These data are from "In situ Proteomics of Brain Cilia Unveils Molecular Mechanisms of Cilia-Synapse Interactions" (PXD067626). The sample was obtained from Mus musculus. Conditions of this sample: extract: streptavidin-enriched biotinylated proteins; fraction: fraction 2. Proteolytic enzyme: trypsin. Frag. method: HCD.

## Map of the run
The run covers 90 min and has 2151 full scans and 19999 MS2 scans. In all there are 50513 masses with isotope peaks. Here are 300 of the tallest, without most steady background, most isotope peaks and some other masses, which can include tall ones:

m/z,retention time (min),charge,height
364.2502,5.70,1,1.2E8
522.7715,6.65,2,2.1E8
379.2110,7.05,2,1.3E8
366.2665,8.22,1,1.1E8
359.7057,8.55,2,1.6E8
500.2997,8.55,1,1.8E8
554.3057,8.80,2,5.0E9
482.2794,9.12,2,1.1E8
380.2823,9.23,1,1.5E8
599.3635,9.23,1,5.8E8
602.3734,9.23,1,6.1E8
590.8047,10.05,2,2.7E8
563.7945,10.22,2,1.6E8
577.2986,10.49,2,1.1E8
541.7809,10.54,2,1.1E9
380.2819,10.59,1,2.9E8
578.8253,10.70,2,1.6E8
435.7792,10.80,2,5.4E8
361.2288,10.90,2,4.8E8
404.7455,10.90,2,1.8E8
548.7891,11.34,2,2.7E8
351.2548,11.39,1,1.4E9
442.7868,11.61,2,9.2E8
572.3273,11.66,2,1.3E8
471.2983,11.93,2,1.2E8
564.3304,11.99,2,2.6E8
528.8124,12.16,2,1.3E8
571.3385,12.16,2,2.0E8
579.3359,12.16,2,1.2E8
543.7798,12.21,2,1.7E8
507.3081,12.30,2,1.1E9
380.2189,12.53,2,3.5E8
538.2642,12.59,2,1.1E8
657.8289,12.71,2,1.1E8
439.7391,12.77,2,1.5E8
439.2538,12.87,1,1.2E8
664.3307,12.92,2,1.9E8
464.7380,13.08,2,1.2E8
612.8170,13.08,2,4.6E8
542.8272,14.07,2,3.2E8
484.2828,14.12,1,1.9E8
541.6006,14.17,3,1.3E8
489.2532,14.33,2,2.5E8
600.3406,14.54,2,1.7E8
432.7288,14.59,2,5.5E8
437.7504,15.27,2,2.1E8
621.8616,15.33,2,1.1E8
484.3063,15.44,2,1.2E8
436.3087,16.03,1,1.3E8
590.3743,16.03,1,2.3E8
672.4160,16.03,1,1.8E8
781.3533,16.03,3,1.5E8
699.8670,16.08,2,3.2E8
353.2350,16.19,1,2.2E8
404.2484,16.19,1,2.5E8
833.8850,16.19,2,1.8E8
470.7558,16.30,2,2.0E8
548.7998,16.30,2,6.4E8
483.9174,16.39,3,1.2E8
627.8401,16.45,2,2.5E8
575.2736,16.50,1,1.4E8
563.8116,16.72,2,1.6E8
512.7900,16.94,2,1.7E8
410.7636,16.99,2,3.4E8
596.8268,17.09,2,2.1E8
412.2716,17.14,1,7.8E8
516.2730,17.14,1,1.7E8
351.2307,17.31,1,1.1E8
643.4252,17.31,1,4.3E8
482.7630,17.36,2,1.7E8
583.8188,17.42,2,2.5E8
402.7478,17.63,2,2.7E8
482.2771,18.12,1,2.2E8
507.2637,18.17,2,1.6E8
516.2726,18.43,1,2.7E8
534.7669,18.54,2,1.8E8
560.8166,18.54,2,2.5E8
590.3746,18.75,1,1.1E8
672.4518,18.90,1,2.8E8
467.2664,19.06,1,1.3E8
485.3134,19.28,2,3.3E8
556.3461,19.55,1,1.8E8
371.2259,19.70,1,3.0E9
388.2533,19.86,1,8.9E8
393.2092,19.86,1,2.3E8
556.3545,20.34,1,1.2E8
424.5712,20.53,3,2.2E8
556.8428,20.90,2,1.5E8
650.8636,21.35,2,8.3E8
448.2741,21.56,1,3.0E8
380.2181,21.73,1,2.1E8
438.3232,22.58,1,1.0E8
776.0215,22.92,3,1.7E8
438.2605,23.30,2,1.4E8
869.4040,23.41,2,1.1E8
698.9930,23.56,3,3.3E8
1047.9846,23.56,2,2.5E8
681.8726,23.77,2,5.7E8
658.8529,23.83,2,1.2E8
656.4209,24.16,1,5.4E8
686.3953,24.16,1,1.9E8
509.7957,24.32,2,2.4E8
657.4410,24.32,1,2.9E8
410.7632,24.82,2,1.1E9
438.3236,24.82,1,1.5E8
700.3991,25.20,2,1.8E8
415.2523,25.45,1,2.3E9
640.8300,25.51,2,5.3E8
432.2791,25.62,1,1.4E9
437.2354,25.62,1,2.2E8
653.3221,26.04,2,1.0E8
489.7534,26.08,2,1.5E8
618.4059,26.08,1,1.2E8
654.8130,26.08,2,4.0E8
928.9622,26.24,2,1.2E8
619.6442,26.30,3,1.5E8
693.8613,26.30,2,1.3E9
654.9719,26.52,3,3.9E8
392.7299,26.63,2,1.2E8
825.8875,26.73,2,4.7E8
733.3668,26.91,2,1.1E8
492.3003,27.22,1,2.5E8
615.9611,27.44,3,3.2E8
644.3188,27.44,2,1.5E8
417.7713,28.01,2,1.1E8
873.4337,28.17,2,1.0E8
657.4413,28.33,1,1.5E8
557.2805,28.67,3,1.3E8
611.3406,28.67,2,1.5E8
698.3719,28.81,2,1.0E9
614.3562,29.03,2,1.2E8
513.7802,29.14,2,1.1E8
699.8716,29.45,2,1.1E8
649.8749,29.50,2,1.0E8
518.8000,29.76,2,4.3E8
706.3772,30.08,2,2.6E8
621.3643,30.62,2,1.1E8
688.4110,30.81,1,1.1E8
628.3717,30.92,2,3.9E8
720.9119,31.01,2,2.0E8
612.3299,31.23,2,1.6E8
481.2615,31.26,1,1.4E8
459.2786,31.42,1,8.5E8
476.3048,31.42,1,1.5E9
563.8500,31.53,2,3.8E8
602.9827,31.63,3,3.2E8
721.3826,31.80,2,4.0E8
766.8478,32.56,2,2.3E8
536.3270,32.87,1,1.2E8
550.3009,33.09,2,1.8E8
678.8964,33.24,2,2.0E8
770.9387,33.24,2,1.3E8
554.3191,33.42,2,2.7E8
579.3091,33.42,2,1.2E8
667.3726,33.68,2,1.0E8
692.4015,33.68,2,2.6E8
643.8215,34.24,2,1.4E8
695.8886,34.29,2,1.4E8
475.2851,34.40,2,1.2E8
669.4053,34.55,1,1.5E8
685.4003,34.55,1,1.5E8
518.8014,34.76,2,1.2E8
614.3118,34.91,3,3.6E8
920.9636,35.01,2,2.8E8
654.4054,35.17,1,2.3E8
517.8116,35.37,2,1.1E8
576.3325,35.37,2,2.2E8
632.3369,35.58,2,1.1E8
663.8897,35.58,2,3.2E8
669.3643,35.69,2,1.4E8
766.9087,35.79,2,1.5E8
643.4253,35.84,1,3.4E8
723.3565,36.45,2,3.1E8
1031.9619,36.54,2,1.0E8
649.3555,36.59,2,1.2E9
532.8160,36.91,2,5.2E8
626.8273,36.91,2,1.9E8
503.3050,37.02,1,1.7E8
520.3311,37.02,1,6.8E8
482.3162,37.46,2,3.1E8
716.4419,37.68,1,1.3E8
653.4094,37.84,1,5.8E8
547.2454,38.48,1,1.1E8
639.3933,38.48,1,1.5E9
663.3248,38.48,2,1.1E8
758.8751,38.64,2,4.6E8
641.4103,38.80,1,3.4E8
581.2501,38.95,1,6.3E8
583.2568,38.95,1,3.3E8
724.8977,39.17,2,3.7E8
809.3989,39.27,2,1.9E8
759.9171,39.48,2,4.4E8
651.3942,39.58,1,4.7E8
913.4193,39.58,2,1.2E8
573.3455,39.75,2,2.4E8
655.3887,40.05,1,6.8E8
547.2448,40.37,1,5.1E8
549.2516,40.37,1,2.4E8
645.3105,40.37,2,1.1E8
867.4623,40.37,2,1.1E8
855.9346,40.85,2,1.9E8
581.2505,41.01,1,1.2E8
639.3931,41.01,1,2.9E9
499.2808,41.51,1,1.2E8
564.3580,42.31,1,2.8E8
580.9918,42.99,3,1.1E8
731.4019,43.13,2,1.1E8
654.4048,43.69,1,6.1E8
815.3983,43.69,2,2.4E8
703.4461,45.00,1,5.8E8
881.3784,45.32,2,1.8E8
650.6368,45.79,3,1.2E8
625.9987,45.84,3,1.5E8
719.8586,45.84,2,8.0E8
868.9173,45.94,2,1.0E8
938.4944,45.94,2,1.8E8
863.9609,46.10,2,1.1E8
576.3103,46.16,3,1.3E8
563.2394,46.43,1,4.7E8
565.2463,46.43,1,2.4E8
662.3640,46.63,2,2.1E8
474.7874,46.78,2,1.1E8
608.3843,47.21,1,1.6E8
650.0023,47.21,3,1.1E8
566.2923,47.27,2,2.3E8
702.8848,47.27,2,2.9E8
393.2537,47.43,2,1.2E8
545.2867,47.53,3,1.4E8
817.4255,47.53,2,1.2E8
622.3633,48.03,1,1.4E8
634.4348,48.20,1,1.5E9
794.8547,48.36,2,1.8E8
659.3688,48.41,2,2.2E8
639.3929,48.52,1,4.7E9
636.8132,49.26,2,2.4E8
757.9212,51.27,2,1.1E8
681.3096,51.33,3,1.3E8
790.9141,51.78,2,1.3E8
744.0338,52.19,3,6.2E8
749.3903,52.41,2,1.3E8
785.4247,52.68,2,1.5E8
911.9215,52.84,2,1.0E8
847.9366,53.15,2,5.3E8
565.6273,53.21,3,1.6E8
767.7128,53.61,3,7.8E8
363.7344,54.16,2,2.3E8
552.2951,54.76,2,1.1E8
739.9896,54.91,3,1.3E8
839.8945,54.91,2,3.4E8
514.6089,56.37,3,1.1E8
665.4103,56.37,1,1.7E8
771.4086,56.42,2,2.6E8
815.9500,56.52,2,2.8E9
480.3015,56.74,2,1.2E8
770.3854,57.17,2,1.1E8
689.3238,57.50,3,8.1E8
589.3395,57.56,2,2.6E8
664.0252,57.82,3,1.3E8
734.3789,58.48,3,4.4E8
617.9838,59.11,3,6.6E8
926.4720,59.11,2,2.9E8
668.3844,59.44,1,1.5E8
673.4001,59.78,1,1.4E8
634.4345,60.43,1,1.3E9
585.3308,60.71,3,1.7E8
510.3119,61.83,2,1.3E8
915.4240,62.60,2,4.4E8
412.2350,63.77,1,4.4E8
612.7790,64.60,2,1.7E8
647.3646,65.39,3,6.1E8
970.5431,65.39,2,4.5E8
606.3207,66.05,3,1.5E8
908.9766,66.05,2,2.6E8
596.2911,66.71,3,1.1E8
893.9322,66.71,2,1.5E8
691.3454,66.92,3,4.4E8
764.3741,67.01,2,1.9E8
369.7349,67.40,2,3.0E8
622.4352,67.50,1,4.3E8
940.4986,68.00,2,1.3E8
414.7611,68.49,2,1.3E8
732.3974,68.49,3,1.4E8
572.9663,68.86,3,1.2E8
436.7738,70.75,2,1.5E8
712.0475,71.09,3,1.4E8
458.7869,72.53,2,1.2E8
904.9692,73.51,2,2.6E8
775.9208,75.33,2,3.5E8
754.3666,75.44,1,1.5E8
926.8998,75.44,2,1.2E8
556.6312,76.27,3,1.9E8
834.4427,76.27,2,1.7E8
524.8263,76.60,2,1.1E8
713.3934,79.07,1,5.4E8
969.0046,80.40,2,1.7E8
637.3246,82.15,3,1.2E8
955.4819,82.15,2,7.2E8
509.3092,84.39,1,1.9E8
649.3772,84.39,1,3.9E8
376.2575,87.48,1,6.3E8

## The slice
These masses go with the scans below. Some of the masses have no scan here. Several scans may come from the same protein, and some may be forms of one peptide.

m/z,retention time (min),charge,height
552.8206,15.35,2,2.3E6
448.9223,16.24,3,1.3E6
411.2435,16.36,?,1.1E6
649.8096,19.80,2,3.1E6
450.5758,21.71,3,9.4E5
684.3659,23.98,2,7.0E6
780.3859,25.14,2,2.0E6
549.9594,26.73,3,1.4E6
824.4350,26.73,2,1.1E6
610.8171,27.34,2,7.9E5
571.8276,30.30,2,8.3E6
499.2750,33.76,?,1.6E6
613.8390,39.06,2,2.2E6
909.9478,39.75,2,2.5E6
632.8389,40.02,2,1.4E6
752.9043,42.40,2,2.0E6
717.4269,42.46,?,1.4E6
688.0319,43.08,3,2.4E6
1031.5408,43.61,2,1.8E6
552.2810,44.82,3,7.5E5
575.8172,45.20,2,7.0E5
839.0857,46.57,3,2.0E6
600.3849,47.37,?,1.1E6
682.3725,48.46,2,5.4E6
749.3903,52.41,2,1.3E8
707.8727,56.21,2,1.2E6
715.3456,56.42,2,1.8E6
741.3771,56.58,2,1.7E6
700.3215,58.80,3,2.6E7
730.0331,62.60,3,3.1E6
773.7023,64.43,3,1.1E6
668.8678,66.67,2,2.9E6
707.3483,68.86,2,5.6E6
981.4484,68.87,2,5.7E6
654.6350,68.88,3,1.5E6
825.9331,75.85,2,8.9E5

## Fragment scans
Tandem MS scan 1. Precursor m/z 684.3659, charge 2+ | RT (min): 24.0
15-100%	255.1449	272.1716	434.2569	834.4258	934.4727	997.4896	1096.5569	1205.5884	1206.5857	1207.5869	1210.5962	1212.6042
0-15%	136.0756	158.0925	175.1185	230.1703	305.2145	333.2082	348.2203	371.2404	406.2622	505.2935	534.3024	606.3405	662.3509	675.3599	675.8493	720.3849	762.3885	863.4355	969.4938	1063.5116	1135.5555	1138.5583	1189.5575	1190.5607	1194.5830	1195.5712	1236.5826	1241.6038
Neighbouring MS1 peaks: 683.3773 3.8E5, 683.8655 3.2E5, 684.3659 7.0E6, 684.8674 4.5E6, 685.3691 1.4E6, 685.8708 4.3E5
Assignments: 175.1185 = y1, 272.1716 = y2, 371.2404 = y3, 534.3024 = y4, 762.3885 = y7, 863.4355 = y8, 934.4727 = y9, 434.2569 = b1, 505.2935 = b2, 606.3405 = b3, 720.3849 = b5, 834.4258 = b6, 997.4896 = b7, 1096.5569 = b8, 158.0925 = y1-NH3, 255.1449 = y2-NH3, 406.2622 = a1, 969.4938 = a7, 675.3599 = p-H2O²⁺, 675.8493 = p-NH3²⁺, 136.0756 = immonium Y, 305.2145 = intact tag
Sequence: [TMTpro]-EATGGNYVPR (prob. 99%)
Source protein: Tubulin beta-4A chain (Tubb4a, Q9D6F9)

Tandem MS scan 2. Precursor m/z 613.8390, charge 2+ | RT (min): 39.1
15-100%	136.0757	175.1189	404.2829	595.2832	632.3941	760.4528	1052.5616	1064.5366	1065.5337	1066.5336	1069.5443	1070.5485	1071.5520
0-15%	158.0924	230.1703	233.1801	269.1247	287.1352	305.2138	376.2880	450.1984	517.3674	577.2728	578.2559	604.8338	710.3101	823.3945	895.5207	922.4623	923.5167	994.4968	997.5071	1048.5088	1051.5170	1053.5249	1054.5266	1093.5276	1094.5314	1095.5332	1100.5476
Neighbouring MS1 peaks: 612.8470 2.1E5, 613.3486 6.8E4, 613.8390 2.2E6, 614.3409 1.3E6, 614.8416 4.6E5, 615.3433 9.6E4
Assignments: 175.1189 = y1, 595.2832 = y4, 710.3101 = y5, 823.3945 = y6, 404.2829 = b1, 517.3674 = b2, 632.3941 = b3, 760.4528 = b4, 923.5167 = b5, 1052.5616 = b6, 158.0924 = y1-NH3, 287.1352 = y2-NH3, 450.1984 = y3-NH3, 577.2728 = y4-H2O, 578.2559 = y4-NH3, 376.2880 = a1, 895.5207 = a5, 604.8338 = p-H2O²⁺, 136.0757 = immonium Y, 305.2138 = intact tag
Sequence: [TMTpro]-VLDQYER (prob. 99%)
Source protein: Ubiquitin-like modifier-activating enzyme ATG7 (Atg7, Q9D906)

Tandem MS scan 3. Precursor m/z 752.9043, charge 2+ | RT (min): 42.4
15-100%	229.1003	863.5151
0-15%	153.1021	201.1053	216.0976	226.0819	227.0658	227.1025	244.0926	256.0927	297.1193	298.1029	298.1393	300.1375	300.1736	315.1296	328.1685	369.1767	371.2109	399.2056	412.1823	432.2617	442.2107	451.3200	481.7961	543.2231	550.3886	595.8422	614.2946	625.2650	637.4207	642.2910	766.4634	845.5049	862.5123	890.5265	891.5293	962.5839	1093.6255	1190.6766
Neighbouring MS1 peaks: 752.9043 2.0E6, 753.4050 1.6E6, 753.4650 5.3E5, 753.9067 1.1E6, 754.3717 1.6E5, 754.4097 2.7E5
Assignments: 451.3200 = y1, 550.3886 = y2, 637.4207 = y3, 766.4634 = y4, 863.5151 = y5, 432.2617 = y5²⁺, 962.5839 = y6, 481.7961 = y6²⁺, 1093.6255 = y7, 1190.6766 = y8, 595.8422 = y8²⁺, 244.0926 = b2, 315.1296 = b3, 412.1823 = b4, 543.2231 = b5, 642.2910 = b6, 845.5049 = y5-H2O, 226.0819 = b2-H2O, 227.0658 = b2-NH3, 297.1193 = b3-H2O, 298.1029 = b3-NH3, 625.2650 = b6-NH3, 216.0976 = a2, 614.2946 = a6, 201.1053 = internal PM-CO, 227.1025 = internal PE, 229.1003 = internal PM, 298.1393 = internal EAP, 300.1375 = internal APM, 328.1685 = internal PMV, 399.2056 = internal APMV
Sequence: NEAPMVPESVK[TMTpro] (prob. 99%)
Source protein: Microtubule-associated protein 6 (Map6, Q7TSJ2)

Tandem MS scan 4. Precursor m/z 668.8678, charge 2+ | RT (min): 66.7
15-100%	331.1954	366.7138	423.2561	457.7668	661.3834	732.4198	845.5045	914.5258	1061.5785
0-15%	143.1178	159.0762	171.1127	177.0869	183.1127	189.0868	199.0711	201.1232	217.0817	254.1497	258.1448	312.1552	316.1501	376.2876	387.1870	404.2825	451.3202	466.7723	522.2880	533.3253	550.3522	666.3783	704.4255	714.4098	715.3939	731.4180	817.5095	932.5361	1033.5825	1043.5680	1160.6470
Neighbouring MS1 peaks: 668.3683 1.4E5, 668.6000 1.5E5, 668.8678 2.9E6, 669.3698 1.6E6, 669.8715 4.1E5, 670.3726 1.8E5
Assignments: 177.0869 = y2, 404.2825 = b1, 533.3253 = b2, 661.3834 = b3, 732.4198 = b4, 845.5045 = b5, 932.5361 = b6, 1061.5785 = b7, 1160.6470 = b8, 159.0762 = y2-H2O, 258.1448 = y3-H2O, 387.1870 = y4-H2O, 714.4098 = b4-H2O, 715.3939 = b4-NH3, 914.5258 = b6-H2O, 1043.5680 = b7-H2O, 376.2876 = a1, 704.4255 = a4, 817.5095 = a5, 1033.5825 = a7, 143.1178 = internal VA-CO, 171.1127 = internal VA, 183.1127 = internal LS-H2O, 189.0868 = internal SE-CO, 199.0711 = internal SE-H2O, 201.1232 = internal LS, 217.0817 = internal SE, 316.1501 = internal SEV
Sequence: [TMTpro]-VEQALSEVAS (prob. 99%)
Source protein: Tetratricopeptide repeat protein 7B (Ttc7b, E9Q6P5)

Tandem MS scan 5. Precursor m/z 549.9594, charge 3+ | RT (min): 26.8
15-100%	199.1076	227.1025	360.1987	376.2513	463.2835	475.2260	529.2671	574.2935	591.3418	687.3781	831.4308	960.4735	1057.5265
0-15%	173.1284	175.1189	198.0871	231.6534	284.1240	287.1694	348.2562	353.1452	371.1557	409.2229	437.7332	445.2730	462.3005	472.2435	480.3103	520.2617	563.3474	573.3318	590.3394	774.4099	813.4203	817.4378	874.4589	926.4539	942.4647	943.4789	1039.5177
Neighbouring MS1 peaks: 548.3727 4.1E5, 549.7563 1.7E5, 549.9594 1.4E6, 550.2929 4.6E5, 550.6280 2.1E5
Assignments: 175.1189 = y1, 360.1987 = y3, 475.2260 = y4, 574.2935 = y5, 687.3781 = y6, 774.4099 = y7, 831.4308 = y8, 960.4735 = y9, 1057.5265 = y10, 529.2671 = y10²⁺, 376.2513 = b1, 463.2835 = b2, 591.3418 = b3, 817.4378 = b5, 874.4589 = b6, 813.4203 = y8-H2O, 942.4647 = y9-H2O, 1039.5177 = y10-H2O, 520.2617 = y10-H2O²⁺, 445.2730 = b2-H2O, 573.3318 = b3-H2O, 943.4789 = b7-H2O, 348.2562 = a1, 563.3474 = a3, 199.1076 = internal PE-CO, 227.1025 = internal PE, 284.1240 = internal PEG, 371.1557 = internal PEGS
Sequence: [TMTpro]-ASQPEGSLVDGQR (prob. 99%)
Source protein: Spectrin beta chain (Sptbn2, Q68FG2)

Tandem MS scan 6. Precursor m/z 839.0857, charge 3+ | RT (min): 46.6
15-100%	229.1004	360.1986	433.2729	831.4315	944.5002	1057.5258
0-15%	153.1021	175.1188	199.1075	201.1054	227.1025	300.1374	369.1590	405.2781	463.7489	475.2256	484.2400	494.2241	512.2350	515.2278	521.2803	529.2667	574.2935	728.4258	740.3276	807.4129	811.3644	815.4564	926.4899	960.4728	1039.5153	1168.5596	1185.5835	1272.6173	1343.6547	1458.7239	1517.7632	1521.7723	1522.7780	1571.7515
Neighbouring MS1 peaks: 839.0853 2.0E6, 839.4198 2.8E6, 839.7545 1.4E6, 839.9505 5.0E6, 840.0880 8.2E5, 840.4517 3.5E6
Compared with scan 5, the neutral mass is about 867.38 Da heavier. The peaks in common include scan 5's y1, y3, y4, y5, y8, y9, y10 and y10²⁺. Moved by the same mass: scan 5's b3 to 1458.7239 (b11 here).
Assignments: 175.1188 = y1, 360.1986 = y3, 475.2256 = y4, 574.2935 = y5, 831.4315 = y8, 960.4728 = y9, 1057.5258 = y10, 529.2667 = y10²⁺, 1185.5835 = y11, 1272.6173 = y12, 1343.6547 = y13, 1571.7515 = y15, 433.2729 = b1, 728.4258 = b4, 815.4564 = b5, 944.5002 = b6, 1458.7239 = b11, 1039.5153 = y10-H2O, 1168.5596 = y11-NH3, 926.4899 = b6-H2O, 405.2781 = a1, 199.1075 = internal PT, 201.1054 = internal PM-CO, 227.1025 = internal EP, 229.1004 = internal PM, 300.1374 = internal PMA, 484.2400 = internal PEGSL, 512.2350 = internal PPTSE, 515.2278 = internal PMASQ
Sequence: [TMTpro]-QPPTSEPMASQPEGSLVDGQR (prob. 99%)
Source protein: Spectrin beta chain (Sptbn2, Q68FG2)

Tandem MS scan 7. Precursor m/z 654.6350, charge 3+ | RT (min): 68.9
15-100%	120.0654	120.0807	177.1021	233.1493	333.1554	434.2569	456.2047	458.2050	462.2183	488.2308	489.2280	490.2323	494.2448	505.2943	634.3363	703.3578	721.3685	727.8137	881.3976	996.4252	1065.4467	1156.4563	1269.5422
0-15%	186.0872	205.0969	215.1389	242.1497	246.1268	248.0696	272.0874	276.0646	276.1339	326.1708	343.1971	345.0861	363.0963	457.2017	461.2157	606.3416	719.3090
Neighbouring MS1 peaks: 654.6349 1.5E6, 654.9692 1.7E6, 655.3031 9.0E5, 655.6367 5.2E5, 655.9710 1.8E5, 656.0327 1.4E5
Assignments: 120.0654 = y1, 233.1493 = y2, 434.2569 = b1, 505.2943 = b2, 634.3363 = b3, 721.3685 = b4, 881.3976 = b5, 996.4252 = b6, 1156.4563 = b7, 1269.5422 = b8, 215.1389 = y2-H2O, 343.1971 = y3-H2O, 703.3578 = b4-H2O, 606.3416 = a3, 177.1021 = internal GF-CO, 186.0872 = internal QG, 205.0969 = internal GF, 242.1497 = internal LQ, 248.0696 = internal SC[Carbamidomethyl], 276.0646 = internal C[Carbamidomethyl]D, 276.1339 = internal FQ, 333.1554 = internal QGF, 345.0861 = internal SC[Carbamidomethyl]D-H2O, 363.0963 = internal SC[Carbamidomethyl]D, 461.2157 = internal QGFQ, 120.0807 = immonium F
Sequence: [TMTpro]-EAESC[Carbamidomethyl]DC[Carbamidomethyl]LQGFQLT (prob. 99%)
Source protein: Tubulin beta-4A chain (Tubb4a, Q9D6F9) (or a close relative)

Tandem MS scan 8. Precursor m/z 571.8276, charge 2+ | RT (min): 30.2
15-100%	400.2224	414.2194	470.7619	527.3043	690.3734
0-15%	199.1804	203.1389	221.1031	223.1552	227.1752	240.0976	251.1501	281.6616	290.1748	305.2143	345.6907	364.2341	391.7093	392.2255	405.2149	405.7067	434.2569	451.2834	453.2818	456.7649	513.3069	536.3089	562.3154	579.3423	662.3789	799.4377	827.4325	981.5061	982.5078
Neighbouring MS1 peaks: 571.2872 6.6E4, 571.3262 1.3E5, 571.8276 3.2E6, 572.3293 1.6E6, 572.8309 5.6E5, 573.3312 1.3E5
Assignments: 203.1389 = y2, 453.2818 = y4, 434.2569 = b1, 562.3154 = b2, 690.3734 = b3, 827.4325 = b4, 414.2194 = b4²⁺, 470.7619 = b5²⁺, 527.3043 = b6²⁺, 405.2149 = b4-H2O²⁺, 405.7067 = b4-NH3²⁺, 662.3789 = a3, 799.4377 = a4, 199.1804 = internal LL-CO, 223.1552 = internal HL-CO, 227.1752 = internal LL, 251.1501 = internal HL, 364.2341 = internal HLL, 305.2143 = intact tag
Sequence: [TMTpro]-EQQHLLA (prob. 98%)
Source protein: Spectrin beta chain (Sptbn2, Q68FG2) (or a close relative)

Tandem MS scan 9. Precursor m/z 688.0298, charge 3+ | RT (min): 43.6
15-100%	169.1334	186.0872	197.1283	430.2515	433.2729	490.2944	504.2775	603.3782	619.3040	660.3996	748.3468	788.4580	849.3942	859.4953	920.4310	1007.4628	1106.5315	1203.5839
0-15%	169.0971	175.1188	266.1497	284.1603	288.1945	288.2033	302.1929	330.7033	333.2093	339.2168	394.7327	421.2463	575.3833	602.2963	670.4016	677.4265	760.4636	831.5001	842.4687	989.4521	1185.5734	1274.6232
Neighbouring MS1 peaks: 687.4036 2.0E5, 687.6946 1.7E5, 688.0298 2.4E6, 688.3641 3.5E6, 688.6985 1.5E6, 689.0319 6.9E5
Assignments: 175.1188 = y1, 288.2033 = y2, 504.2775 = y4, 619.3040 = y5, 748.3468 = y6, 849.3942 = y7, 920.4310 = y8, 1007.4628 = y9, 1106.5315 = y10, 1203.5839 = y11, 602.2963 = y11²⁺, 1274.6232 = y12, 433.2729 = b1, 490.2944 = b2, 603.3782 = b3, 660.3996 = b4, 788.4580 = b5, 859.4953 = b6, 989.4521 = y9-H2O, 1185.5734 = y11-H2O, 842.4687 = b6-NH3, 575.3833 = a3, 760.4636 = a5, 831.5001 = a6, 169.0971 = internal AP, 169.1334 = internal PV-CO, 186.0872 = internal GQ, 197.1283 = internal PV, 266.1497 = internal PVS-H2O, 284.1603 = internal PVS
Sequence: [TMTpro]-QGIGQAPVSATEDSEIR (prob. 99%)
Source protein: AarF domain-containing protein kinase 1 (Adck1, Q9D0L4)

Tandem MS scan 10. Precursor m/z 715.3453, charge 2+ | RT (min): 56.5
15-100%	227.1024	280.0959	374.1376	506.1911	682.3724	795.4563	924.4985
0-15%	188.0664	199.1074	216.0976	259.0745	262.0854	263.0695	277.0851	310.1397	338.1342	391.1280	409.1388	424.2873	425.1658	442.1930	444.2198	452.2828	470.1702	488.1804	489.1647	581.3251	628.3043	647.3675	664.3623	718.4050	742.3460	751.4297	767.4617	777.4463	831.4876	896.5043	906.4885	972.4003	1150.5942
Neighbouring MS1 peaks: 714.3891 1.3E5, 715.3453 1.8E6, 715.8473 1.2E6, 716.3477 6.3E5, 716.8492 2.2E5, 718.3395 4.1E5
Assignments: 280.0959 = y2, 409.1388 = y3, 506.1911 = y4, 452.2828 = b1, 581.3251 = b2, 682.3724 = b3, 795.4563 = b4, 924.4985 = b5, 1150.5942 = b7, 216.0976 = y2-CH4SO, 262.0854 = y2-H2O, 263.0695 = y2-NH3, 391.1280 = y3-H2O, 442.1930 = y4-CH4SO, 488.1804 = y4-H2O, 489.1647 = y4-NH3, 664.3623 = b3-H2O, 777.4463 = b4-H2O, 906.4885 = b5-H2O, 424.2873 = a1, 767.4617 = a4, 896.5043 = a5, 199.1074 = internal EP-CO, 227.1024 = internal EP, 259.0745 = internal EM[Oxidation]-H2O, 277.0851 = internal EM[Oxidation], 374.1376 = internal PEM[Oxidation]
Sequence: [TMTpro]-FETLEPEM[Oxidation]N (prob. 99%)
Source protein: Spectrin beta chain (Sptbn2, Q68FG2)

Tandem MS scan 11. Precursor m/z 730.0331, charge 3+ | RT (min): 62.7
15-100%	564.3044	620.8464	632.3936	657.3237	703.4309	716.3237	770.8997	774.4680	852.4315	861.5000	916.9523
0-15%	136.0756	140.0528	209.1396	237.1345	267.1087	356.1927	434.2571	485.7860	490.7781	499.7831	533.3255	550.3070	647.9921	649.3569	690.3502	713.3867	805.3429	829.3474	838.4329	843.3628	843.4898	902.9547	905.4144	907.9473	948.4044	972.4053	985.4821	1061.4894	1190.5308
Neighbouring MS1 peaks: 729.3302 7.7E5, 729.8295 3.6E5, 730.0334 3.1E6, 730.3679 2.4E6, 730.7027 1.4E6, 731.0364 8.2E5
Assignments: 356.1927 = y3, 948.4044 = y8, 1061.4894 = y9, 1190.5308 = y10, 434.2571 = b1, 533.3255 = b2, 632.3936 = b3, 703.4309 = b4, 774.4680 = b5, 861.5000 = b6, 499.7831 = b7²⁺, 564.3044 = b8²⁺, 620.8464 = b9²⁺, 649.3569 = b10²⁺, 713.3867 = b11²⁺, 770.8997 = b12²⁺, 852.4315 = b13²⁺, 916.9523 = b14²⁺, 985.4821 = b15²⁺, 843.4898 = b6-H2O, 490.7781 = b7-H2O²⁺, 907.9473 = b14-H2O²⁺, 209.1396 = internal HV-CO, 237.1345 = internal HV, 267.1087 = internal HE, 136.0756 = immonium Y
Sequence: [TMTpro]-EVVAASHELGQDYEHVT (prob. 99%)
Source protein: Spectrin beta chain (Sptbn2, Q68FG2)

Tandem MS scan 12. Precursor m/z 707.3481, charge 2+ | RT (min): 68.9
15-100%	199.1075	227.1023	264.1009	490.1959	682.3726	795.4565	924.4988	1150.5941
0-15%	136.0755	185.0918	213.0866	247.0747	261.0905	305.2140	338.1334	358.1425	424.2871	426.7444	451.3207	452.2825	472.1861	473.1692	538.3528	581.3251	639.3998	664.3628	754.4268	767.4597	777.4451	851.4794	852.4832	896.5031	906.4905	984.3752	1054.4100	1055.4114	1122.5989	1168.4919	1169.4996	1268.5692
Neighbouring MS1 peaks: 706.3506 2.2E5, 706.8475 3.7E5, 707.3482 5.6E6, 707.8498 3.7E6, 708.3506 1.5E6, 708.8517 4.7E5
Against scan 10, this peptide measures about 15.99 Da lighter. The peaks in common include that scan's b1, b2, b3, b4, b5 and b7. Moved by the same mass: scan 10's y2 to 264.1009, y4 to 490.1959.
Assignments: 264.1009 = y2, 490.1959 = y4, 452.2825 = b1, 581.3251 = b2, 682.3726 = b3, 795.4565 = b4, 924.4988 = b5, 1150.5941 = b7, 247.0747 = y2-NH3, 472.1861 = y4-H2O, 473.1692 = y4-NH3, 664.3628 = b3-H2O, 777.4451 = b4-H2O, 906.4905 = b5-H2O, 424.2871 = a1, 767.4597 = a4, 896.5031 = a5, 1122.5989 = a7, 199.1075 = internal EP-CO, 227.1023 = internal EP, 261.0905 = internal EM, 358.1425 = internal PEM, 305.2140 = intact tag
Sequence: [TMTpro]-FETLEPEMN (prob. 99%)
Source protein: Spectrin beta chain (Sptbn2, Q68FG2)

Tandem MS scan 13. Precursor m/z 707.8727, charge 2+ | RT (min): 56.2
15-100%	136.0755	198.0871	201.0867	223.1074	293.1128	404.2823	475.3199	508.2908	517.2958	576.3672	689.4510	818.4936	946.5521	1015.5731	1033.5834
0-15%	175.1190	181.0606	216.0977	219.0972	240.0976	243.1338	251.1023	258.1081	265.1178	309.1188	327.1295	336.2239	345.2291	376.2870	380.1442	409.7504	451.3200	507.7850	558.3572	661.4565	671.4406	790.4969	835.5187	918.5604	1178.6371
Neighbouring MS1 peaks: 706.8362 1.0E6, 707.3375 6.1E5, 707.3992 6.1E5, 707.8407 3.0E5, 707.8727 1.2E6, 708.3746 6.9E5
Assignments: 219.0972 = y2, 404.2823 = b1, 475.3199 = b2, 576.3672 = b3, 689.4510 = b4, 818.4936 = b5, 946.5521 = b6, 1033.5834 = b7, 201.0867 = y2-H2O, 558.3572 = b3-H2O, 671.4406 = b4-H2O, 1015.5731 = b7-H2O, 1178.6371 = b8-H2O, 376.2870 = a1, 661.4565 = a4, 790.4969 = a5, 918.5604 = a6, 198.0871 = internal QS-H2O, 216.0977 = internal QS, 223.1074 = internal SY-CO, 240.0976 = internal EQ-H2O, 243.1338 = internal LE, 251.1023 = internal SY, 258.1081 = internal EQ, 265.1178 = internal YE-CO, 293.1128 = internal YE, 380.1442 = internal SYE, 136.0755 = immonium Y
Sequence: [TMTpro]-VATLEQSYEA (prob. 99%)
Source protein: Spectrin beta chain (Sptbn2, Q68FG2)

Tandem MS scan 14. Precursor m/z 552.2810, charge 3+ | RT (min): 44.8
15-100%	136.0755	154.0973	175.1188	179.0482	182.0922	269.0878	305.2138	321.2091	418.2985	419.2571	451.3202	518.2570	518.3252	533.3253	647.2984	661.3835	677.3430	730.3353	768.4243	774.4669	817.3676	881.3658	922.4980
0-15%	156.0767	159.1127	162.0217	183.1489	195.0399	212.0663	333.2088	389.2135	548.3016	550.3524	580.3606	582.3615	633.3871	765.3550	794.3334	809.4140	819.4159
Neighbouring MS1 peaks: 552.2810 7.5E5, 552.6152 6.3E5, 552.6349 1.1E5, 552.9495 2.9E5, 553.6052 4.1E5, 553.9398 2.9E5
Assignments: 175.1188 = y1, 389.2135 = y3, 518.2570 = y4, 647.2984 = y5, 794.3334 = y6, 881.3658 = y7, 418.2985 = b1, 533.3253 = b2, 661.3835 = b3, 774.4669 = b4, 730.3353 = y6-CH4SO, 817.3676 = y7-CH4SO, 633.3871 = a3, 305.2138 = intact tag
Sequence: [TMTpro]-IDQISM[Oxidation]EEVDR (prob. 99%)
Source protein: Developmentally-regulated GTP-binding protein 2 (Drg2, Q9QXB9)

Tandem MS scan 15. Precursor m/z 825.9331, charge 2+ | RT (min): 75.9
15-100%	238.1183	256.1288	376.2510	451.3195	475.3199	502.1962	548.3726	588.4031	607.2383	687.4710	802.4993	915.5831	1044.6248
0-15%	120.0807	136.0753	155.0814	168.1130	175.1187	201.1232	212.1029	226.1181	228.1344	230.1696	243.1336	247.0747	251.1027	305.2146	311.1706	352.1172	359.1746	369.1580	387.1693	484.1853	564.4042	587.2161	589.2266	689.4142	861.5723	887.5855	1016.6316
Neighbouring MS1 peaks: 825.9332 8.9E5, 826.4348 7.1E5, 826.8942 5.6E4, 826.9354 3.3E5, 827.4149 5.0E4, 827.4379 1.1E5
Assignments: 352.1172 = y3, 607.2383 = y6, 376.2510 = b1, 475.3199 = b2, 588.4031 = b3, 687.4710 = b4, 802.4993 = b5, 915.5831 = b6, 1044.6248 = b7, 589.2266 = y6-H2O, 887.5855 = a6, 1016.6316 = a7, 155.0814 = internal PG, 238.1183 = internal PGT-H2O, 243.1336 = internal LE, 247.0747 = internal MD, 256.1288 = internal PGT, 387.1693 = internal PGTM, 502.1962 = internal PGTMD, 305.2146 = intact tag
Sequence: [TMTpro]-AVLVDLEPGTMDS (prob. 99%)
Source protein: Tubulin beta-4A chain (Tubb4a, Q9D6F9) (or a close relative)

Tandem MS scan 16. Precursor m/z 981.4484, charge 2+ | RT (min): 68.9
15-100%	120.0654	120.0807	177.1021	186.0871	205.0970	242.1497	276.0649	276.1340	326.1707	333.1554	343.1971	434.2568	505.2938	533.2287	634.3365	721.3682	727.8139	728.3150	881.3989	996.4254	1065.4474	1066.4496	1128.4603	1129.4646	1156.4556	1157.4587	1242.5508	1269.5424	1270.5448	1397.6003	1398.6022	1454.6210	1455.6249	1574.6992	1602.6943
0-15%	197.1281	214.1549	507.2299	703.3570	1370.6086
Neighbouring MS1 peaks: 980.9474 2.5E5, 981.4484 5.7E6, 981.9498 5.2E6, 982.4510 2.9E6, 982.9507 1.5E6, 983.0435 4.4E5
The same neutral mass as scan 7, at another charge and at about the same time. Recurring here: that scan's b2, b3, b4, b5, b6, b7, b8 and y1.
Assignments: 120.0654 = y1, 434.2568 = b1, 505.2938 = b2, 634.3365 = b3, 721.3682 = b4, 881.3989 = b5, 996.4254 = b6, 1156.4556 = b7, 1269.5424 = b8, 1397.6003 = b9, 1454.6210 = b10, 343.1971 = y3-H2O, 703.3570 = b4-H2O, 1128.4603 = a7, 177.1021 = internal GF-CO, 186.0871 = internal QG, 205.0970 = internal GF, 214.1549 = internal LQ-CO, 242.1497 = internal LQ, 276.0649 = internal C[Carbamidomethyl]D, 276.1340 = internal FQ, 333.1554 = internal QGF, 120.0807 = immonium F, 1129.4646 = a7+i, 1157.4587 = b7+i, 1270.5448 = b8+i
Sequence: [TMTpro]-EAESC[Carbamidomethyl]DC[Carbamidomethyl]LQGFQLT (prob. 99%)
Source protein: Tubulin beta-4A chain (Tubb4a, Q9D6F9) (or a close relative)

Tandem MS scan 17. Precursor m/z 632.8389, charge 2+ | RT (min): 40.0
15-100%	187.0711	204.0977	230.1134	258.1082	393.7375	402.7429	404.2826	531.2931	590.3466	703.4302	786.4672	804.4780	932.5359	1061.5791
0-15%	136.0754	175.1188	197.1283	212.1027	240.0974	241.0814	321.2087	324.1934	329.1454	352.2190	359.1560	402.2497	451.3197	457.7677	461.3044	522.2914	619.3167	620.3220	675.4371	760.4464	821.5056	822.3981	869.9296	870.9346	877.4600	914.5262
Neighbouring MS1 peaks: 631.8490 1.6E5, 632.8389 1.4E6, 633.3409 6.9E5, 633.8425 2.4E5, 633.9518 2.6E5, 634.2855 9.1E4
Assignments: 204.0977 = y2, 404.2826 = b1, 461.3044 = b2, 590.3466 = b3, 703.4302 = b4, 804.4780 = b5, 932.5359 = b6, 1061.5791 = b7, 187.0711 = y2-NH3, 786.4672 = b5-H2O, 914.5262 = b6-H2O, 675.4371 = a4, 212.1027 = internal TQ-H2O, 230.1134 = internal TQ, 240.0974 = internal QE-H2O, 258.1082 = internal QE, 329.1454 = internal QEA, 359.1560 = internal TQE
Sequence: [TMTpro]-VGELTQEAN (prob. 99%)
Source protein: Spectrin beta chain (Sptbn2, Q68FG2)

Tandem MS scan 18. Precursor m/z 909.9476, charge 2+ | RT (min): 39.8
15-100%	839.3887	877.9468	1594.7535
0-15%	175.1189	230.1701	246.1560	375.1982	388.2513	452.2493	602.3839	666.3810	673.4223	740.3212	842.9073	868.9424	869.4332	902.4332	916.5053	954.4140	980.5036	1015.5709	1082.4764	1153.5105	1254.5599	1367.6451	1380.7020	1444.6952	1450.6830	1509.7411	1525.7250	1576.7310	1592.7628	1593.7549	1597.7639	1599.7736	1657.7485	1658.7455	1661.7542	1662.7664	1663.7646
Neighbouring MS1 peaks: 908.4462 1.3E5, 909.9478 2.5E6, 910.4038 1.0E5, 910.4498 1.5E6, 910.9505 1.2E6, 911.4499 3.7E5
Assignments: 175.1189 = y1, 246.1560 = y2, 375.1982 = y3, 740.3212 = y6, 839.3887 = y7, 954.4140 = y8, 1082.4764 = y9, 1153.5105 = y10, 1254.5599 = y11, 1367.6451 = y12, 452.2493 = b1, 666.3810 = b3, 980.5036 = b6, 1444.6952 = b10, 602.3839 = b3-CH4SO, 673.4223 = b4-CH4SO, 916.5053 = b6-CH4SO, 1015.5709 = b7-CH4SO, 1380.7020 = b10-CH4SO, 1509.7411 = b11-CH4SO, 877.9468 = p-CH4SO²⁺
Sequence: [TMTpro]-M[Oxidation]LTAQDVSYDEAR (prob. 99%)
Source protein: Spectrin beta chain (Sptbn2, Q68FG2)

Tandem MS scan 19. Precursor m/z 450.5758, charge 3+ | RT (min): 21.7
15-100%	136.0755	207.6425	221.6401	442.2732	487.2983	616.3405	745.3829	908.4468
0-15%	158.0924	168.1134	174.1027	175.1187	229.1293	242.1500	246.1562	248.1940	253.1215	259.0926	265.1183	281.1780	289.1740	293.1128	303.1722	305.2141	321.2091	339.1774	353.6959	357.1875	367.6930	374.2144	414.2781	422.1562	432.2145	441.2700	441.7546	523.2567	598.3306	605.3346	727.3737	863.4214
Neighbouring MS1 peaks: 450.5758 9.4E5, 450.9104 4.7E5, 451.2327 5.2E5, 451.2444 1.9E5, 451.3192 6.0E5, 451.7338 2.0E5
Assignments: 175.1187 = y1, 246.1562 = y2, 374.2144 = y3, 487.2983 = y4, 616.3405 = y5, 745.3829 = y6, 908.4468 = y7, 442.2732 = b1, 221.6401 = b1²⁺, 605.3346 = b2, 303.1722 = b2²⁺, 367.6930 = b3²⁺, 863.4214 = b4, 432.2145 = b4²⁺, 158.0924 = y1-NH3, 229.1293 = y2-NH3, 357.1875 = y3-NH3, 598.3306 = y5-H2O, 727.3737 = y6-H2O, 414.2781 = a1, 242.1500 = internal LQ, 259.0926 = internal EE, 265.1183 = internal YE-CO, 293.1128 = internal YE, 422.1562 = internal YEE, 136.0755 = immonium Y, 305.2141 = intact tag
Sequence: [TMTpro]-HYEELQAR (prob. 99%)
Source protein: Spectrin beta chain (Sptbn2, Q68FG2)

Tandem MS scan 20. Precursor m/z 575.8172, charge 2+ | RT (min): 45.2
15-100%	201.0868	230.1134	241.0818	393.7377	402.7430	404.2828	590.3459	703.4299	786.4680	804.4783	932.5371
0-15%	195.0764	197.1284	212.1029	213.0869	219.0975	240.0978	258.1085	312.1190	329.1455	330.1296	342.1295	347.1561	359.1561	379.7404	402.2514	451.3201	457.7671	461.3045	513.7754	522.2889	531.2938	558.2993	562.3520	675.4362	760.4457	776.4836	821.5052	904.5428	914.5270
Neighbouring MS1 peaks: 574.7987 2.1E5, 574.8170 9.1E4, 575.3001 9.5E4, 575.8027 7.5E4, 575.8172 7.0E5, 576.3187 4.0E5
Against scan 17, this peptide measures about 114.04 Da lighter. Shared peaks include that scan's b1, b2, b3, b4, b5 and b6.
Assignments: 219.0975 = y2, 347.1561 = y3, 404.2828 = b1, 461.3045 = b2, 590.3459 = b3, 703.4299 = b4, 804.4783 = b5, 932.5371 = b6, 201.0868 = y2-H2O, 329.1455 = y3-H2O, 330.1296 = y3-NH3, 786.4680 = b5-H2O, 914.5270 = b6-H2O, 562.3520 = a3, 675.4362 = a4, 776.4836 = a5, 904.5428 = a6, 212.1029 = internal TQ-H2O, 230.1134 = internal TQ, 240.0978 = internal QE-H2O, 258.1085 = internal QE, 359.1561 = internal TQE
Sequence: [TMTpro]-VGELTQEA (prob. 99%)
Source protein: Spectrin beta chain (Sptbn2, Q68FG2)

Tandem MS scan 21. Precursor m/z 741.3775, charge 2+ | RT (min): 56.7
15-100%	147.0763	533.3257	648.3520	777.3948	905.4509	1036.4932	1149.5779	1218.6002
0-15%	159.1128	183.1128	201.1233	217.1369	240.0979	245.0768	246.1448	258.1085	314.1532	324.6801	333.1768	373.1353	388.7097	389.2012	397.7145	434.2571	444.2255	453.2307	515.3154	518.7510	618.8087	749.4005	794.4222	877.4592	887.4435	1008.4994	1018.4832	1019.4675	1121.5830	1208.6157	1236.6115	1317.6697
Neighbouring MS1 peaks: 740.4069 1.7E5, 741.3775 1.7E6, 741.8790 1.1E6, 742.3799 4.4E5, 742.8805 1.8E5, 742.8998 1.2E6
Assignments: 147.0763 = y1, 246.1448 = y2, 333.1768 = y3, 434.2571 = b1, 533.3257 = b2, 648.3520 = b3, 777.3948 = b4, 905.4509 = b5, 1036.4932 = b6, 1149.5779 = b7, 1236.6115 = b8, 515.3154 = b2-H2O, 887.4435 = b5-H2O, 1018.4832 = b6-H2O, 1019.4675 = b6-NH3, 1218.6002 = b8-H2O, 1317.6697 = b9-H2O, 749.4005 = a4, 877.4592 = a5, 1008.4994 = a6, 1121.5830 = a7, 1208.6157 = a8, 183.1128 = internal LS-H2O, 201.1233 = internal LS, 240.0979 = internal EQ-H2O, 245.0768 = internal DE, 258.1085 = internal EQ, 373.1353 = internal DEQ
Sequence: [TMTpro]-EVDEQMLSVQ (prob. 99%)
Source protein: Tubulin beta-4A chain (Tubb4a, Q9D6F9)

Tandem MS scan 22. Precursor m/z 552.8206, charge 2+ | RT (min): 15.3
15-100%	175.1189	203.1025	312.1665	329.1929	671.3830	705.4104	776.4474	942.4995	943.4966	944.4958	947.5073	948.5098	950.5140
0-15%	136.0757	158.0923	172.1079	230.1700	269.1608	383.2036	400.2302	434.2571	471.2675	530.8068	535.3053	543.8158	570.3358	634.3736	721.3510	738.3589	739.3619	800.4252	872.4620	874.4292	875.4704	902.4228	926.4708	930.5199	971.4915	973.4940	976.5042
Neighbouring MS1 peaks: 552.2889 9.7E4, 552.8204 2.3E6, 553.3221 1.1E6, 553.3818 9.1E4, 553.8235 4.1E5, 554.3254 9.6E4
Assignments: 175.1189 = y1, 329.1929 = y3, 400.2302 = y4, 471.2675 = y5, 570.3358 = y6, 671.3830 = y7, 434.2571 = b1, 535.3053 = b2, 634.3736 = b3, 705.4104 = b4, 776.4474 = b5, 930.5199 = b7, 158.0923 = y1-NH3, 312.1665 = y3-NH3, 383.2036 = y4-NH3, 543.8158 = p-H2O²⁺
Sequence: [TMTpro]-ETVAAPGR (prob. 99%)
Source protein: Microtubule-associated protein 6 (Map6, Q7TSJ2)

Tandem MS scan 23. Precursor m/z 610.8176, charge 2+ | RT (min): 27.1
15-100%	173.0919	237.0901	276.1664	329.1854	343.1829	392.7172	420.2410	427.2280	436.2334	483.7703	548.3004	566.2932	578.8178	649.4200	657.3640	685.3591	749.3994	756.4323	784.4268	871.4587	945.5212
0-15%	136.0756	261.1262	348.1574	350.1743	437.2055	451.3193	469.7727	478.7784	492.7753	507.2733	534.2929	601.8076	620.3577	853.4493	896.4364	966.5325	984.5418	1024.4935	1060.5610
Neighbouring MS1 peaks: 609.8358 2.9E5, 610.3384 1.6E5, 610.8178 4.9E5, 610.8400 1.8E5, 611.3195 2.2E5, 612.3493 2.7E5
Assignments: 237.0901 = y2, 350.1743 = y3, 437.2055 = y4, 420.2410 = b1, 548.3004 = b2, 685.3591 = b3, 784.4268 = b4, 392.7172 = b4²⁺, 871.4587 = b5, 436.2334 = b5²⁺, 984.5418 = b6, 492.7753 = b6²⁺, 566.2932 = b7²⁺, 173.0919 = y2-CH4SO, 853.4493 = b5-H2O, 427.2280 = b5-H2O²⁺, 966.5325 = b6-H2O, 483.7703 = b6-H2O²⁺, 657.3640 = a3, 756.4323 = a4, 578.8178 = p-CH4SO²⁺, 601.8076 = p-H2O²⁺, 261.1262 = internal IM[Oxidation], 348.1574 = internal SIM[Oxidation]
Sequence: [TMTpro]-DQHVSIM[Oxidation]A (prob. 99%)
Source protein: Microtubule-associated protein 6 (Map6, Q7TSJ2)

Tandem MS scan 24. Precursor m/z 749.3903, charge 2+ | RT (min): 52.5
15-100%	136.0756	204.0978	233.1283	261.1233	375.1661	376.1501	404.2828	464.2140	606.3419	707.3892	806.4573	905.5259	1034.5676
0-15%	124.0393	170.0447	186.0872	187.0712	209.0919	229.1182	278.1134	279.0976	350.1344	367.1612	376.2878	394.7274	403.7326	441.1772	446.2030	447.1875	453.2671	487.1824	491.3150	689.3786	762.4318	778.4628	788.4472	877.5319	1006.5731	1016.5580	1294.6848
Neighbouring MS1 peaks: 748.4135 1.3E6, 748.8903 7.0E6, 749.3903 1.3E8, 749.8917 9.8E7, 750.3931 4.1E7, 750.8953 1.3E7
Assignments: 204.0978 = y2, 367.1612 = y3, 464.2140 = y4, 404.2828 = b1, 491.3150 = b2, 606.3419 = b3, 707.3892 = b4, 806.4573 = b5, 905.5259 = b6, 1034.5676 = b7, 1294.6848 = b9, 186.0872 = y2-H2O, 187.0712 = y2-NH3, 350.1344 = y3-NH3, 446.2030 = y4-H2O, 447.1875 = y4-NH3, 689.3786 = b4-H2O, 788.4472 = b5-H2O, 1016.5580 = b7-H2O, 376.2878 = a1, 778.4628 = a5, 877.5319 = a6, 1006.5731 = a7, 229.1182 = internal VE, 233.1283 = internal PY-CO, 261.1233 = internal PY, 278.1134 = internal YN, 375.1661 = internal PYN, 136.0756 = immonium Y
Sequence: [TMTpro]-VSDTVVEPYNA (prob. 99%)
Source protein: Tubulin beta-4A chain (Tubb4a, Q9D6F9) (or a close relative)

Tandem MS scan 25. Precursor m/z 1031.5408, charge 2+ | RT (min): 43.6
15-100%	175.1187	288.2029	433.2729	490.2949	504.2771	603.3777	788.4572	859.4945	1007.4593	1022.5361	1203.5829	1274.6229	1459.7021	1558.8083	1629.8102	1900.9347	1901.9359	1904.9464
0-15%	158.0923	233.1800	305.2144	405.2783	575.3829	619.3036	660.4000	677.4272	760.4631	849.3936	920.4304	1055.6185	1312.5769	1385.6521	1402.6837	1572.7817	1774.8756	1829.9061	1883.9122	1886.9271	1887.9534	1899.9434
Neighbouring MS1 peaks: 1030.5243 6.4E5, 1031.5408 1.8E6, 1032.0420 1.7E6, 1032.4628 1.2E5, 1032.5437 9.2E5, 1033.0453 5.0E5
The same neutral mass as scan 9, in a different charge state and at about the same time. Recurring here: scan 9's y2, y4, y5, y7, y8, y9, y11 and y12.
Assignments: 175.1187 = y1, 288.2029 = y2, 504.2771 = y4, 619.3036 = y5, 849.3936 = y7, 920.4304 = y8, 1007.4593 = y9, 1203.5829 = y11, 1274.6229 = y12, 1402.6837 = y13, 1459.7021 = y14, 1572.7817 = y15, 1629.8102 = y16, 433.2729 = b1, 490.2949 = b2, 603.3777 = b3, 660.4000 = b4, 788.4572 = b5, 859.4945 = b6, 1055.6185 = b8, 1558.8083 = b13, 1774.8756 = b15, 1887.9534 = b16, 158.0923 = y1-NH3, 1385.6521 = y13-NH3, 405.2783 = a1, 575.3829 = a3, 760.4631 = a5, 1022.5361 = p-H2O²⁺, 305.2144 = intact tag
Sequence: [TMTpro]-QGIGQAPVSATEDSEIR (prob. 99%)
Source protein: AarF domain-containing protein kinase 1 (Adck1, Q9D0L4)

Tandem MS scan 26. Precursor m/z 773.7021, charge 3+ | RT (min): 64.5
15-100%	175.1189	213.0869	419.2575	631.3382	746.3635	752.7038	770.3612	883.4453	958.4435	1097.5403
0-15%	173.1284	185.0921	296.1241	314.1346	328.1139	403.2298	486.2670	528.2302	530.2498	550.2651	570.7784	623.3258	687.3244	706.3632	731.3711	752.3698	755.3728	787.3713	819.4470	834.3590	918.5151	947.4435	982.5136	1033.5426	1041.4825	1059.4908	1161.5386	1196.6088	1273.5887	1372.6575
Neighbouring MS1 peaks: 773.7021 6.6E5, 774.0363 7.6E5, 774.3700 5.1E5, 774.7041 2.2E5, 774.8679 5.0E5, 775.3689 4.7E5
Assignments: 175.1189 = y1, 403.2298 = y3, 550.2651 = y4, 687.3244 = y5, 834.3590 = y6, 947.4435 = y7, 1161.5386 = y9, 787.3713 = y13²⁺, 419.2575 = b1, 631.3382 = b3, 746.3635 = b4, 958.4435 = b6, 1059.4908 = b7, 1273.5887 = b9, 1372.6575 = b10, 486.2670 = y4-CH4SO, 623.3258 = y5-CH4SO, 770.3612 = y6-CH4SO, 883.4453 = y7-CH4SO, 982.5136 = y8-CH4SO, 1097.5403 = y9-CH4SO, 1196.6088 = y10-CH4SO, 755.3728 = y13-CH4SO²⁺, 1041.4825 = b7-H2O, 752.3698 = p-CH4SO³⁺, 185.0921 = internal PD-CO, 213.0869 = internal PD, 296.1241 = internal PDT-H2O, 314.1346 = internal PDT, 328.1139 = internal PDD, 528.2302 = internal PDTVD, 752.7038 = p-CH4SO³⁺+i
Sequence: [TMTpro]-NPDDPDTVDVIM[Oxidation]HM[Oxidation]LDR (prob. 99%)
Source protein: Filaggrin-2 (Flg2, Q2VIS4), a common contaminant

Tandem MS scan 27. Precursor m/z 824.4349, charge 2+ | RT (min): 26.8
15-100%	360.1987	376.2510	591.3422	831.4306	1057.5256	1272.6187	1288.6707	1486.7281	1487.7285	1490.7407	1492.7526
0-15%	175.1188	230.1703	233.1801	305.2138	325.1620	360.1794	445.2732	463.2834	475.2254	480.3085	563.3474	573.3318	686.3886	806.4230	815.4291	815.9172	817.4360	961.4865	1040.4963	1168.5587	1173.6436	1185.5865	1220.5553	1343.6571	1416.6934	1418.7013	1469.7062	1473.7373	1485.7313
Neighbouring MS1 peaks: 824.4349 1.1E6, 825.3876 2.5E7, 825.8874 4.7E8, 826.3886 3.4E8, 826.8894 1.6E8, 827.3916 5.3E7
The same neutral mass as scan 5, at another charge and at about the same time. Recurring here: that scan's b2, b3, b5, y1, y3, y4, y8 and y10.
Assignments: 175.1188 = y1, 360.1987 = y3, 475.2254 = y4, 831.4306 = y8, 1057.5256 = y10, 1185.5865 = y11, 1272.6187 = y12, 376.2510 = b1, 463.2834 = b2, 591.3422 = b3, 817.4360 = b5, 961.4865 = b7, 1173.6436 = b9, 1288.6707 = b10, 1473.7373 = b12, 1040.4963 = y10-NH3, 1168.5587 = y11-NH3, 445.2732 = b2-H2O, 573.3318 = b3-H2O, 563.3474 = a3, 815.4291 = p-H2O²⁺, 815.9172 = p-NH3²⁺, 305.2138 = intact tag
Sequence: [TMTpro]-ASQPEGSLVDGQR (prob. 99%)
Source protein: Spectrin beta chain (Sptbn2, Q68FG2)

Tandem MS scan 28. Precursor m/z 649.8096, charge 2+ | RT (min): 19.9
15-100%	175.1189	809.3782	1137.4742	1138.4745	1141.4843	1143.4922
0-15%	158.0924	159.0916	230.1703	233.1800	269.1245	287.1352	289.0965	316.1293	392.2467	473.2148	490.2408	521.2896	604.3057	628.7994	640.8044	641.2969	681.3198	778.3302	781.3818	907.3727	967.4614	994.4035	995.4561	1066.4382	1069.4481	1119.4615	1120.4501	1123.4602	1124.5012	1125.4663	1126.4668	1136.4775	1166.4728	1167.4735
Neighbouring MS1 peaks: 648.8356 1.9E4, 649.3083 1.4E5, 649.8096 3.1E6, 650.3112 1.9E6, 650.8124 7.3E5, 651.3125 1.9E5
Assignments: 175.1189 = y1, 490.2408 = y3, 778.3302 = y5, 907.3727 = y6, 392.2467 = b1, 521.2896 = b2, 681.3198 = b3, 809.3782 = b4, 995.4561 = b5, 1124.5012 = b6, 158.0924 = y1-NH3, 287.1352 = y2-NH3, 473.2148 = y3-NH3, 781.3818 = a4, 967.4614 = a5, 640.8044 = p-H2O²⁺, 641.2969 = p-NH3²⁺, 159.0916 = immonium W
Sequence: [TMTpro]-SEC[Carbamidomethyl]QWER (prob. 99%)
Source protein: Tetratricopeptide repeat protein 7B (Ttc7b, E9Q6P5)

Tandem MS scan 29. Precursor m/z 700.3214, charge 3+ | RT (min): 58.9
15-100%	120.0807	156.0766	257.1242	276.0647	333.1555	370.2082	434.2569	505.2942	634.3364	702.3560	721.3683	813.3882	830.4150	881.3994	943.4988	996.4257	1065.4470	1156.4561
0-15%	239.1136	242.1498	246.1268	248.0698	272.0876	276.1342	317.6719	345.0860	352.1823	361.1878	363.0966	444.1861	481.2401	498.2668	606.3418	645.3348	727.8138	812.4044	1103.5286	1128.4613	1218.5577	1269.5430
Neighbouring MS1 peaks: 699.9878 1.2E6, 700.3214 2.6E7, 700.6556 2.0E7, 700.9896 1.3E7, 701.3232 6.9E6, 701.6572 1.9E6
Against scan 7, this peptide measures about 137.06 Da heavier. The peaks in common include scan 7's b1, b2, b3, b4, b5, b6, b7 and b8. Shifted by that mass: scan 7's y1 to 257.1242 (y2 here), y2 to 370.2082 (y3 here).
Assignments: 156.0766 = y1, 257.1242 = y2, 370.2082 = y3, 498.2668 = y4, 645.3348 = y5, 702.3560 = y6, 830.4150 = y7, 943.4988 = y8, 1103.5286 = y9, 1218.5577 = y10, 434.2569 = b1, 505.2942 = b2, 634.3364 = b3, 721.3683 = b4, 881.3994 = b5, 996.4257 = b6, 1156.4561 = b7, 1269.5430 = b8, 239.1136 = y2-H2O, 481.2401 = y4-NH3, 812.4044 = y7-H2O, 813.3882 = y7-NH3, 606.3418 = a3, 1128.4613 = a7, 242.1498 = internal LQ, 248.0698 = internal SC[Carbamidomethyl], 276.0647 = internal C[Carbamidomethyl]D, 276.1342 = internal FQ, 333.1555 = internal QGF, 345.0860 = internal SC[Carbamidomethyl]D-H2O, 363.0966 = internal SC[Carbamidomethyl]D, 120.0807 = immonium F
Sequence: [TMTpro]-EAESC[Carbamidomethyl]DC[Carbamidomethyl]LQGFQLTH (prob. 99%)
Source protein: Tubulin beta-4A chain (Tubb4a, Q9D6F9) (or a close relative)

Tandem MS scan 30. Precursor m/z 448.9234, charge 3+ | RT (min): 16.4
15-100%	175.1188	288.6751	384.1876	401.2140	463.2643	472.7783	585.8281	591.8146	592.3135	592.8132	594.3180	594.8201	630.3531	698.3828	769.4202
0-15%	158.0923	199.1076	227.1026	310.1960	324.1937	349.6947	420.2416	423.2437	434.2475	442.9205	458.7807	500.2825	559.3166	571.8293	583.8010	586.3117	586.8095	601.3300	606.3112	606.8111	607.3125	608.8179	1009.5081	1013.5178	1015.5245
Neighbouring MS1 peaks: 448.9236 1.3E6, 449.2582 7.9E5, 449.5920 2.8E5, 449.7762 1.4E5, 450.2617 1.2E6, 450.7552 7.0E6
Assignments: 175.1188 = y1, 401.2140 = y3, 500.2825 = y4, 601.3300 = y5, 698.3828 = y6, 349.6947 = y6²⁺, 769.4202 = y7, 463.2643 = y8²⁺, 420.2416 = b1, 288.6751 = b2²⁺, 324.1937 = b3²⁺, 423.2437 = b5²⁺, 472.7783 = b6²⁺, 585.8281 = b8²⁺, 158.0923 = y1-NH3, 384.1876 = y3-NH3, 559.3166 = b2-NH3, 630.3531 = b3-NH3, 442.9205 = p-H2O³⁺, 199.1076 = internal PT, 227.1026 = internal PE
Sequence: [TMTpro]-DRAPTVPER (prob. 99%)
Source protein: Microtubule-associated protein 6 (Map6, Q7TSJ2)

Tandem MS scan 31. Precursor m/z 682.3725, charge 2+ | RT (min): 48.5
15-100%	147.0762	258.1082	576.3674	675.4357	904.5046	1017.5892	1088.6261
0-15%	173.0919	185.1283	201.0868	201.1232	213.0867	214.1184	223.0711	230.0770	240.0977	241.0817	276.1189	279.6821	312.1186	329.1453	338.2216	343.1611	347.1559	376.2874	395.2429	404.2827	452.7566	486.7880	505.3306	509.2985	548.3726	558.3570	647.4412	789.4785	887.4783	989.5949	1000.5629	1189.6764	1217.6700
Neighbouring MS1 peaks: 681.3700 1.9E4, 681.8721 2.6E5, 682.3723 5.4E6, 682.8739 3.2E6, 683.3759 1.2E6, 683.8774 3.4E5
Assignments: 147.0762 = y1, 276.1189 = y2, 347.1559 = y3, 404.2827 = b1, 505.3306 = b2, 576.3674 = b3, 675.4357 = b4, 789.4785 = b5, 904.5046 = b6, 1017.5892 = b7, 1088.6261 = b8, 1217.6700 = b9, 258.1082 = y2-H2O, 329.1453 = y3-H2O, 558.3570 = b3-H2O, 887.4783 = b6-NH3, 1000.5629 = b7-NH3, 376.2874 = a1, 548.3726 = a3, 647.4412 = a4, 989.5949 = a7, 1189.6764 = a9, 173.0919 = internal TA, 185.1283 = internal IA, 201.0868 = internal AE, 214.1184 = internal VN, 230.0770 = internal ND, 343.1611 = internal NDI
Sequence: [TMTpro]-VTAVNDIAEQ (prob. 99%)
Source protein: Spectrin beta chain (Sptbn2, Q68FG2)

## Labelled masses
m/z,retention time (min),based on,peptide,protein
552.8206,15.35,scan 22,[TMTpro]-ETVAAPGR,Map6
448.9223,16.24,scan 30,[TMTpro]-DRAPTVPER,Map6
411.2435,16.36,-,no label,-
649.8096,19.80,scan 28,[TMTpro]-SEC[Carbamidomethyl]QWER,Ttc7b
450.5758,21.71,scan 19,[TMTpro]-HYEELQAR,Sptbn2
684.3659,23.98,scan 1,[TMTpro]-EATGGNYVPR,Tubb4a
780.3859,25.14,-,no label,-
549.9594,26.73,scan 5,[TMTpro]-ASQPEGSLVDGQR,Sptbn2
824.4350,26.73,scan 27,[TMTpro]-ASQPEGSLVDGQR,Sptbn2
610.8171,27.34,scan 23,[TMTpro]-DQHVSIM[Oxidation]A,Map6
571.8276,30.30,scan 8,[TMTpro]-EQQHLLA,Sptbn2 (or a close relative)
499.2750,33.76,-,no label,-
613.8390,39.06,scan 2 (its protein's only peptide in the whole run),[TMTpro]-VLDQYER,Atg7 (rests on one peptide)
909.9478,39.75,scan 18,[TMTpro]-M[Oxidation]LTAQDVSYDEAR,Sptbn2
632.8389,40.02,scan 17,[TMTpro]-VGELTQEAN,Sptbn2
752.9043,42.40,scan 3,NEAPMVPESVK[TMTpro],Map6
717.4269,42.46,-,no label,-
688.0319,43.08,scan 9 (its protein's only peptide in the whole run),[TMTpro]-QGIGQAPVSATEDSEIR,Adck1 (rests on one peptide)
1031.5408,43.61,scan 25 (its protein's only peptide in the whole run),[TMTpro]-QGIGQAPVSATEDSEIR,Adck1 (rests on one peptide)
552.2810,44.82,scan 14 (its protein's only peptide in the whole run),[TMTpro]-IDQISM[Oxidation]EEVDR,Drg2 (rests on one peptide)
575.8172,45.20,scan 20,[TMTpro]-VGELTQEA,Sptbn2
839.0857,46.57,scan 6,[TMTpro]-QPPTSEPMASQPEGSLVDGQR,Sptbn2
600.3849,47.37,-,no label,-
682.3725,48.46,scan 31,[TMTpro]-VTAVNDIAEQ,Sptbn2
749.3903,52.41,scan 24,[TMTpro]-VSDTVVEPYNA,Tubb4a (or a close relative)
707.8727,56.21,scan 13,[TMTpro]-VATLEQSYEA,Sptbn2
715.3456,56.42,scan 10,[TMTpro]-FETLEPEM[Oxidation]N,Sptbn2
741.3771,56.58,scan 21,[TMTpro]-EVDEQMLSVQ,Tubb4a
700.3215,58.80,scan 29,[TMTpro]-EAESC[Carbamidomethyl]DC[Carbamidomethyl]LQGFQLTH,Tubb4a (or a close relative)
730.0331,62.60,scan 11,[TMTpro]-EVVAASHELGQDYEHVT,Sptbn2
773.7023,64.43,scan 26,[TMTpro]-NPDDPDTVDVIM[Oxidation]HM[Oxidation]LDR,"Flg2, a contaminant"
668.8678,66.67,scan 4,[TMTpro]-VEQALSEVAS,Ttc7b
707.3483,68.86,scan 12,[TMTpro]-FETLEPEMN,Sptbn2
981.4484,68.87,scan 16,[TMTpro]-EAESC[Carbamidomethyl]DC[Carbamidomethyl]LQGFQLT,Tubb4a (or a close relative)
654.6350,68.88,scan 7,[TMTpro]-EAESC[Carbamidomethyl]DC[Carbamidomethyl]LQGFQLT,Tubb4a (or a close relative)
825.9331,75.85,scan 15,[TMTpro]-AVLVDLEPGTMDS,Tubb4a (or a close relative)

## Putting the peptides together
- Scans 1, 7, 15, 16, 21, 24 and 29: 6 peptides of Tubulin beta-4A chain (Tubb4a, Q9D6F9). These scans cover residues 53-75, 123-137, 175-185 and 325-334 of its 444 residues. 4 of the peptides could also come from a close relative.
- Scans 3, 22, 23 and 30: 4 peptides of Microtubule-associated protein 6 (Map6, Q7TSJ2). These scans cover residues 90-97, 729-737, 740-747 and 751-761 of its 906 residues.
- Scans 4 and 28: 2 peptides of Tetratricopeptide repeat protein 7B (Ttc7b, E9Q6P5). These scans cover residues 19-25 and 668-677 of its 843 residues.
- Scans 5, 6, 8, 10, 11, 12, 13, 17, 18, 19, 20, 27 and 31: 11 peptides of Spectrin beta chain (Sptbn2, Q68FG2). These scans cover residues 616-625, 659-665, 833-840, 894-902, 908-917, 1015-1023, 1298-1310, 1714-1730 and 2097-2117 of its 2388 residues. 1 of the peptides could also come from a close relative.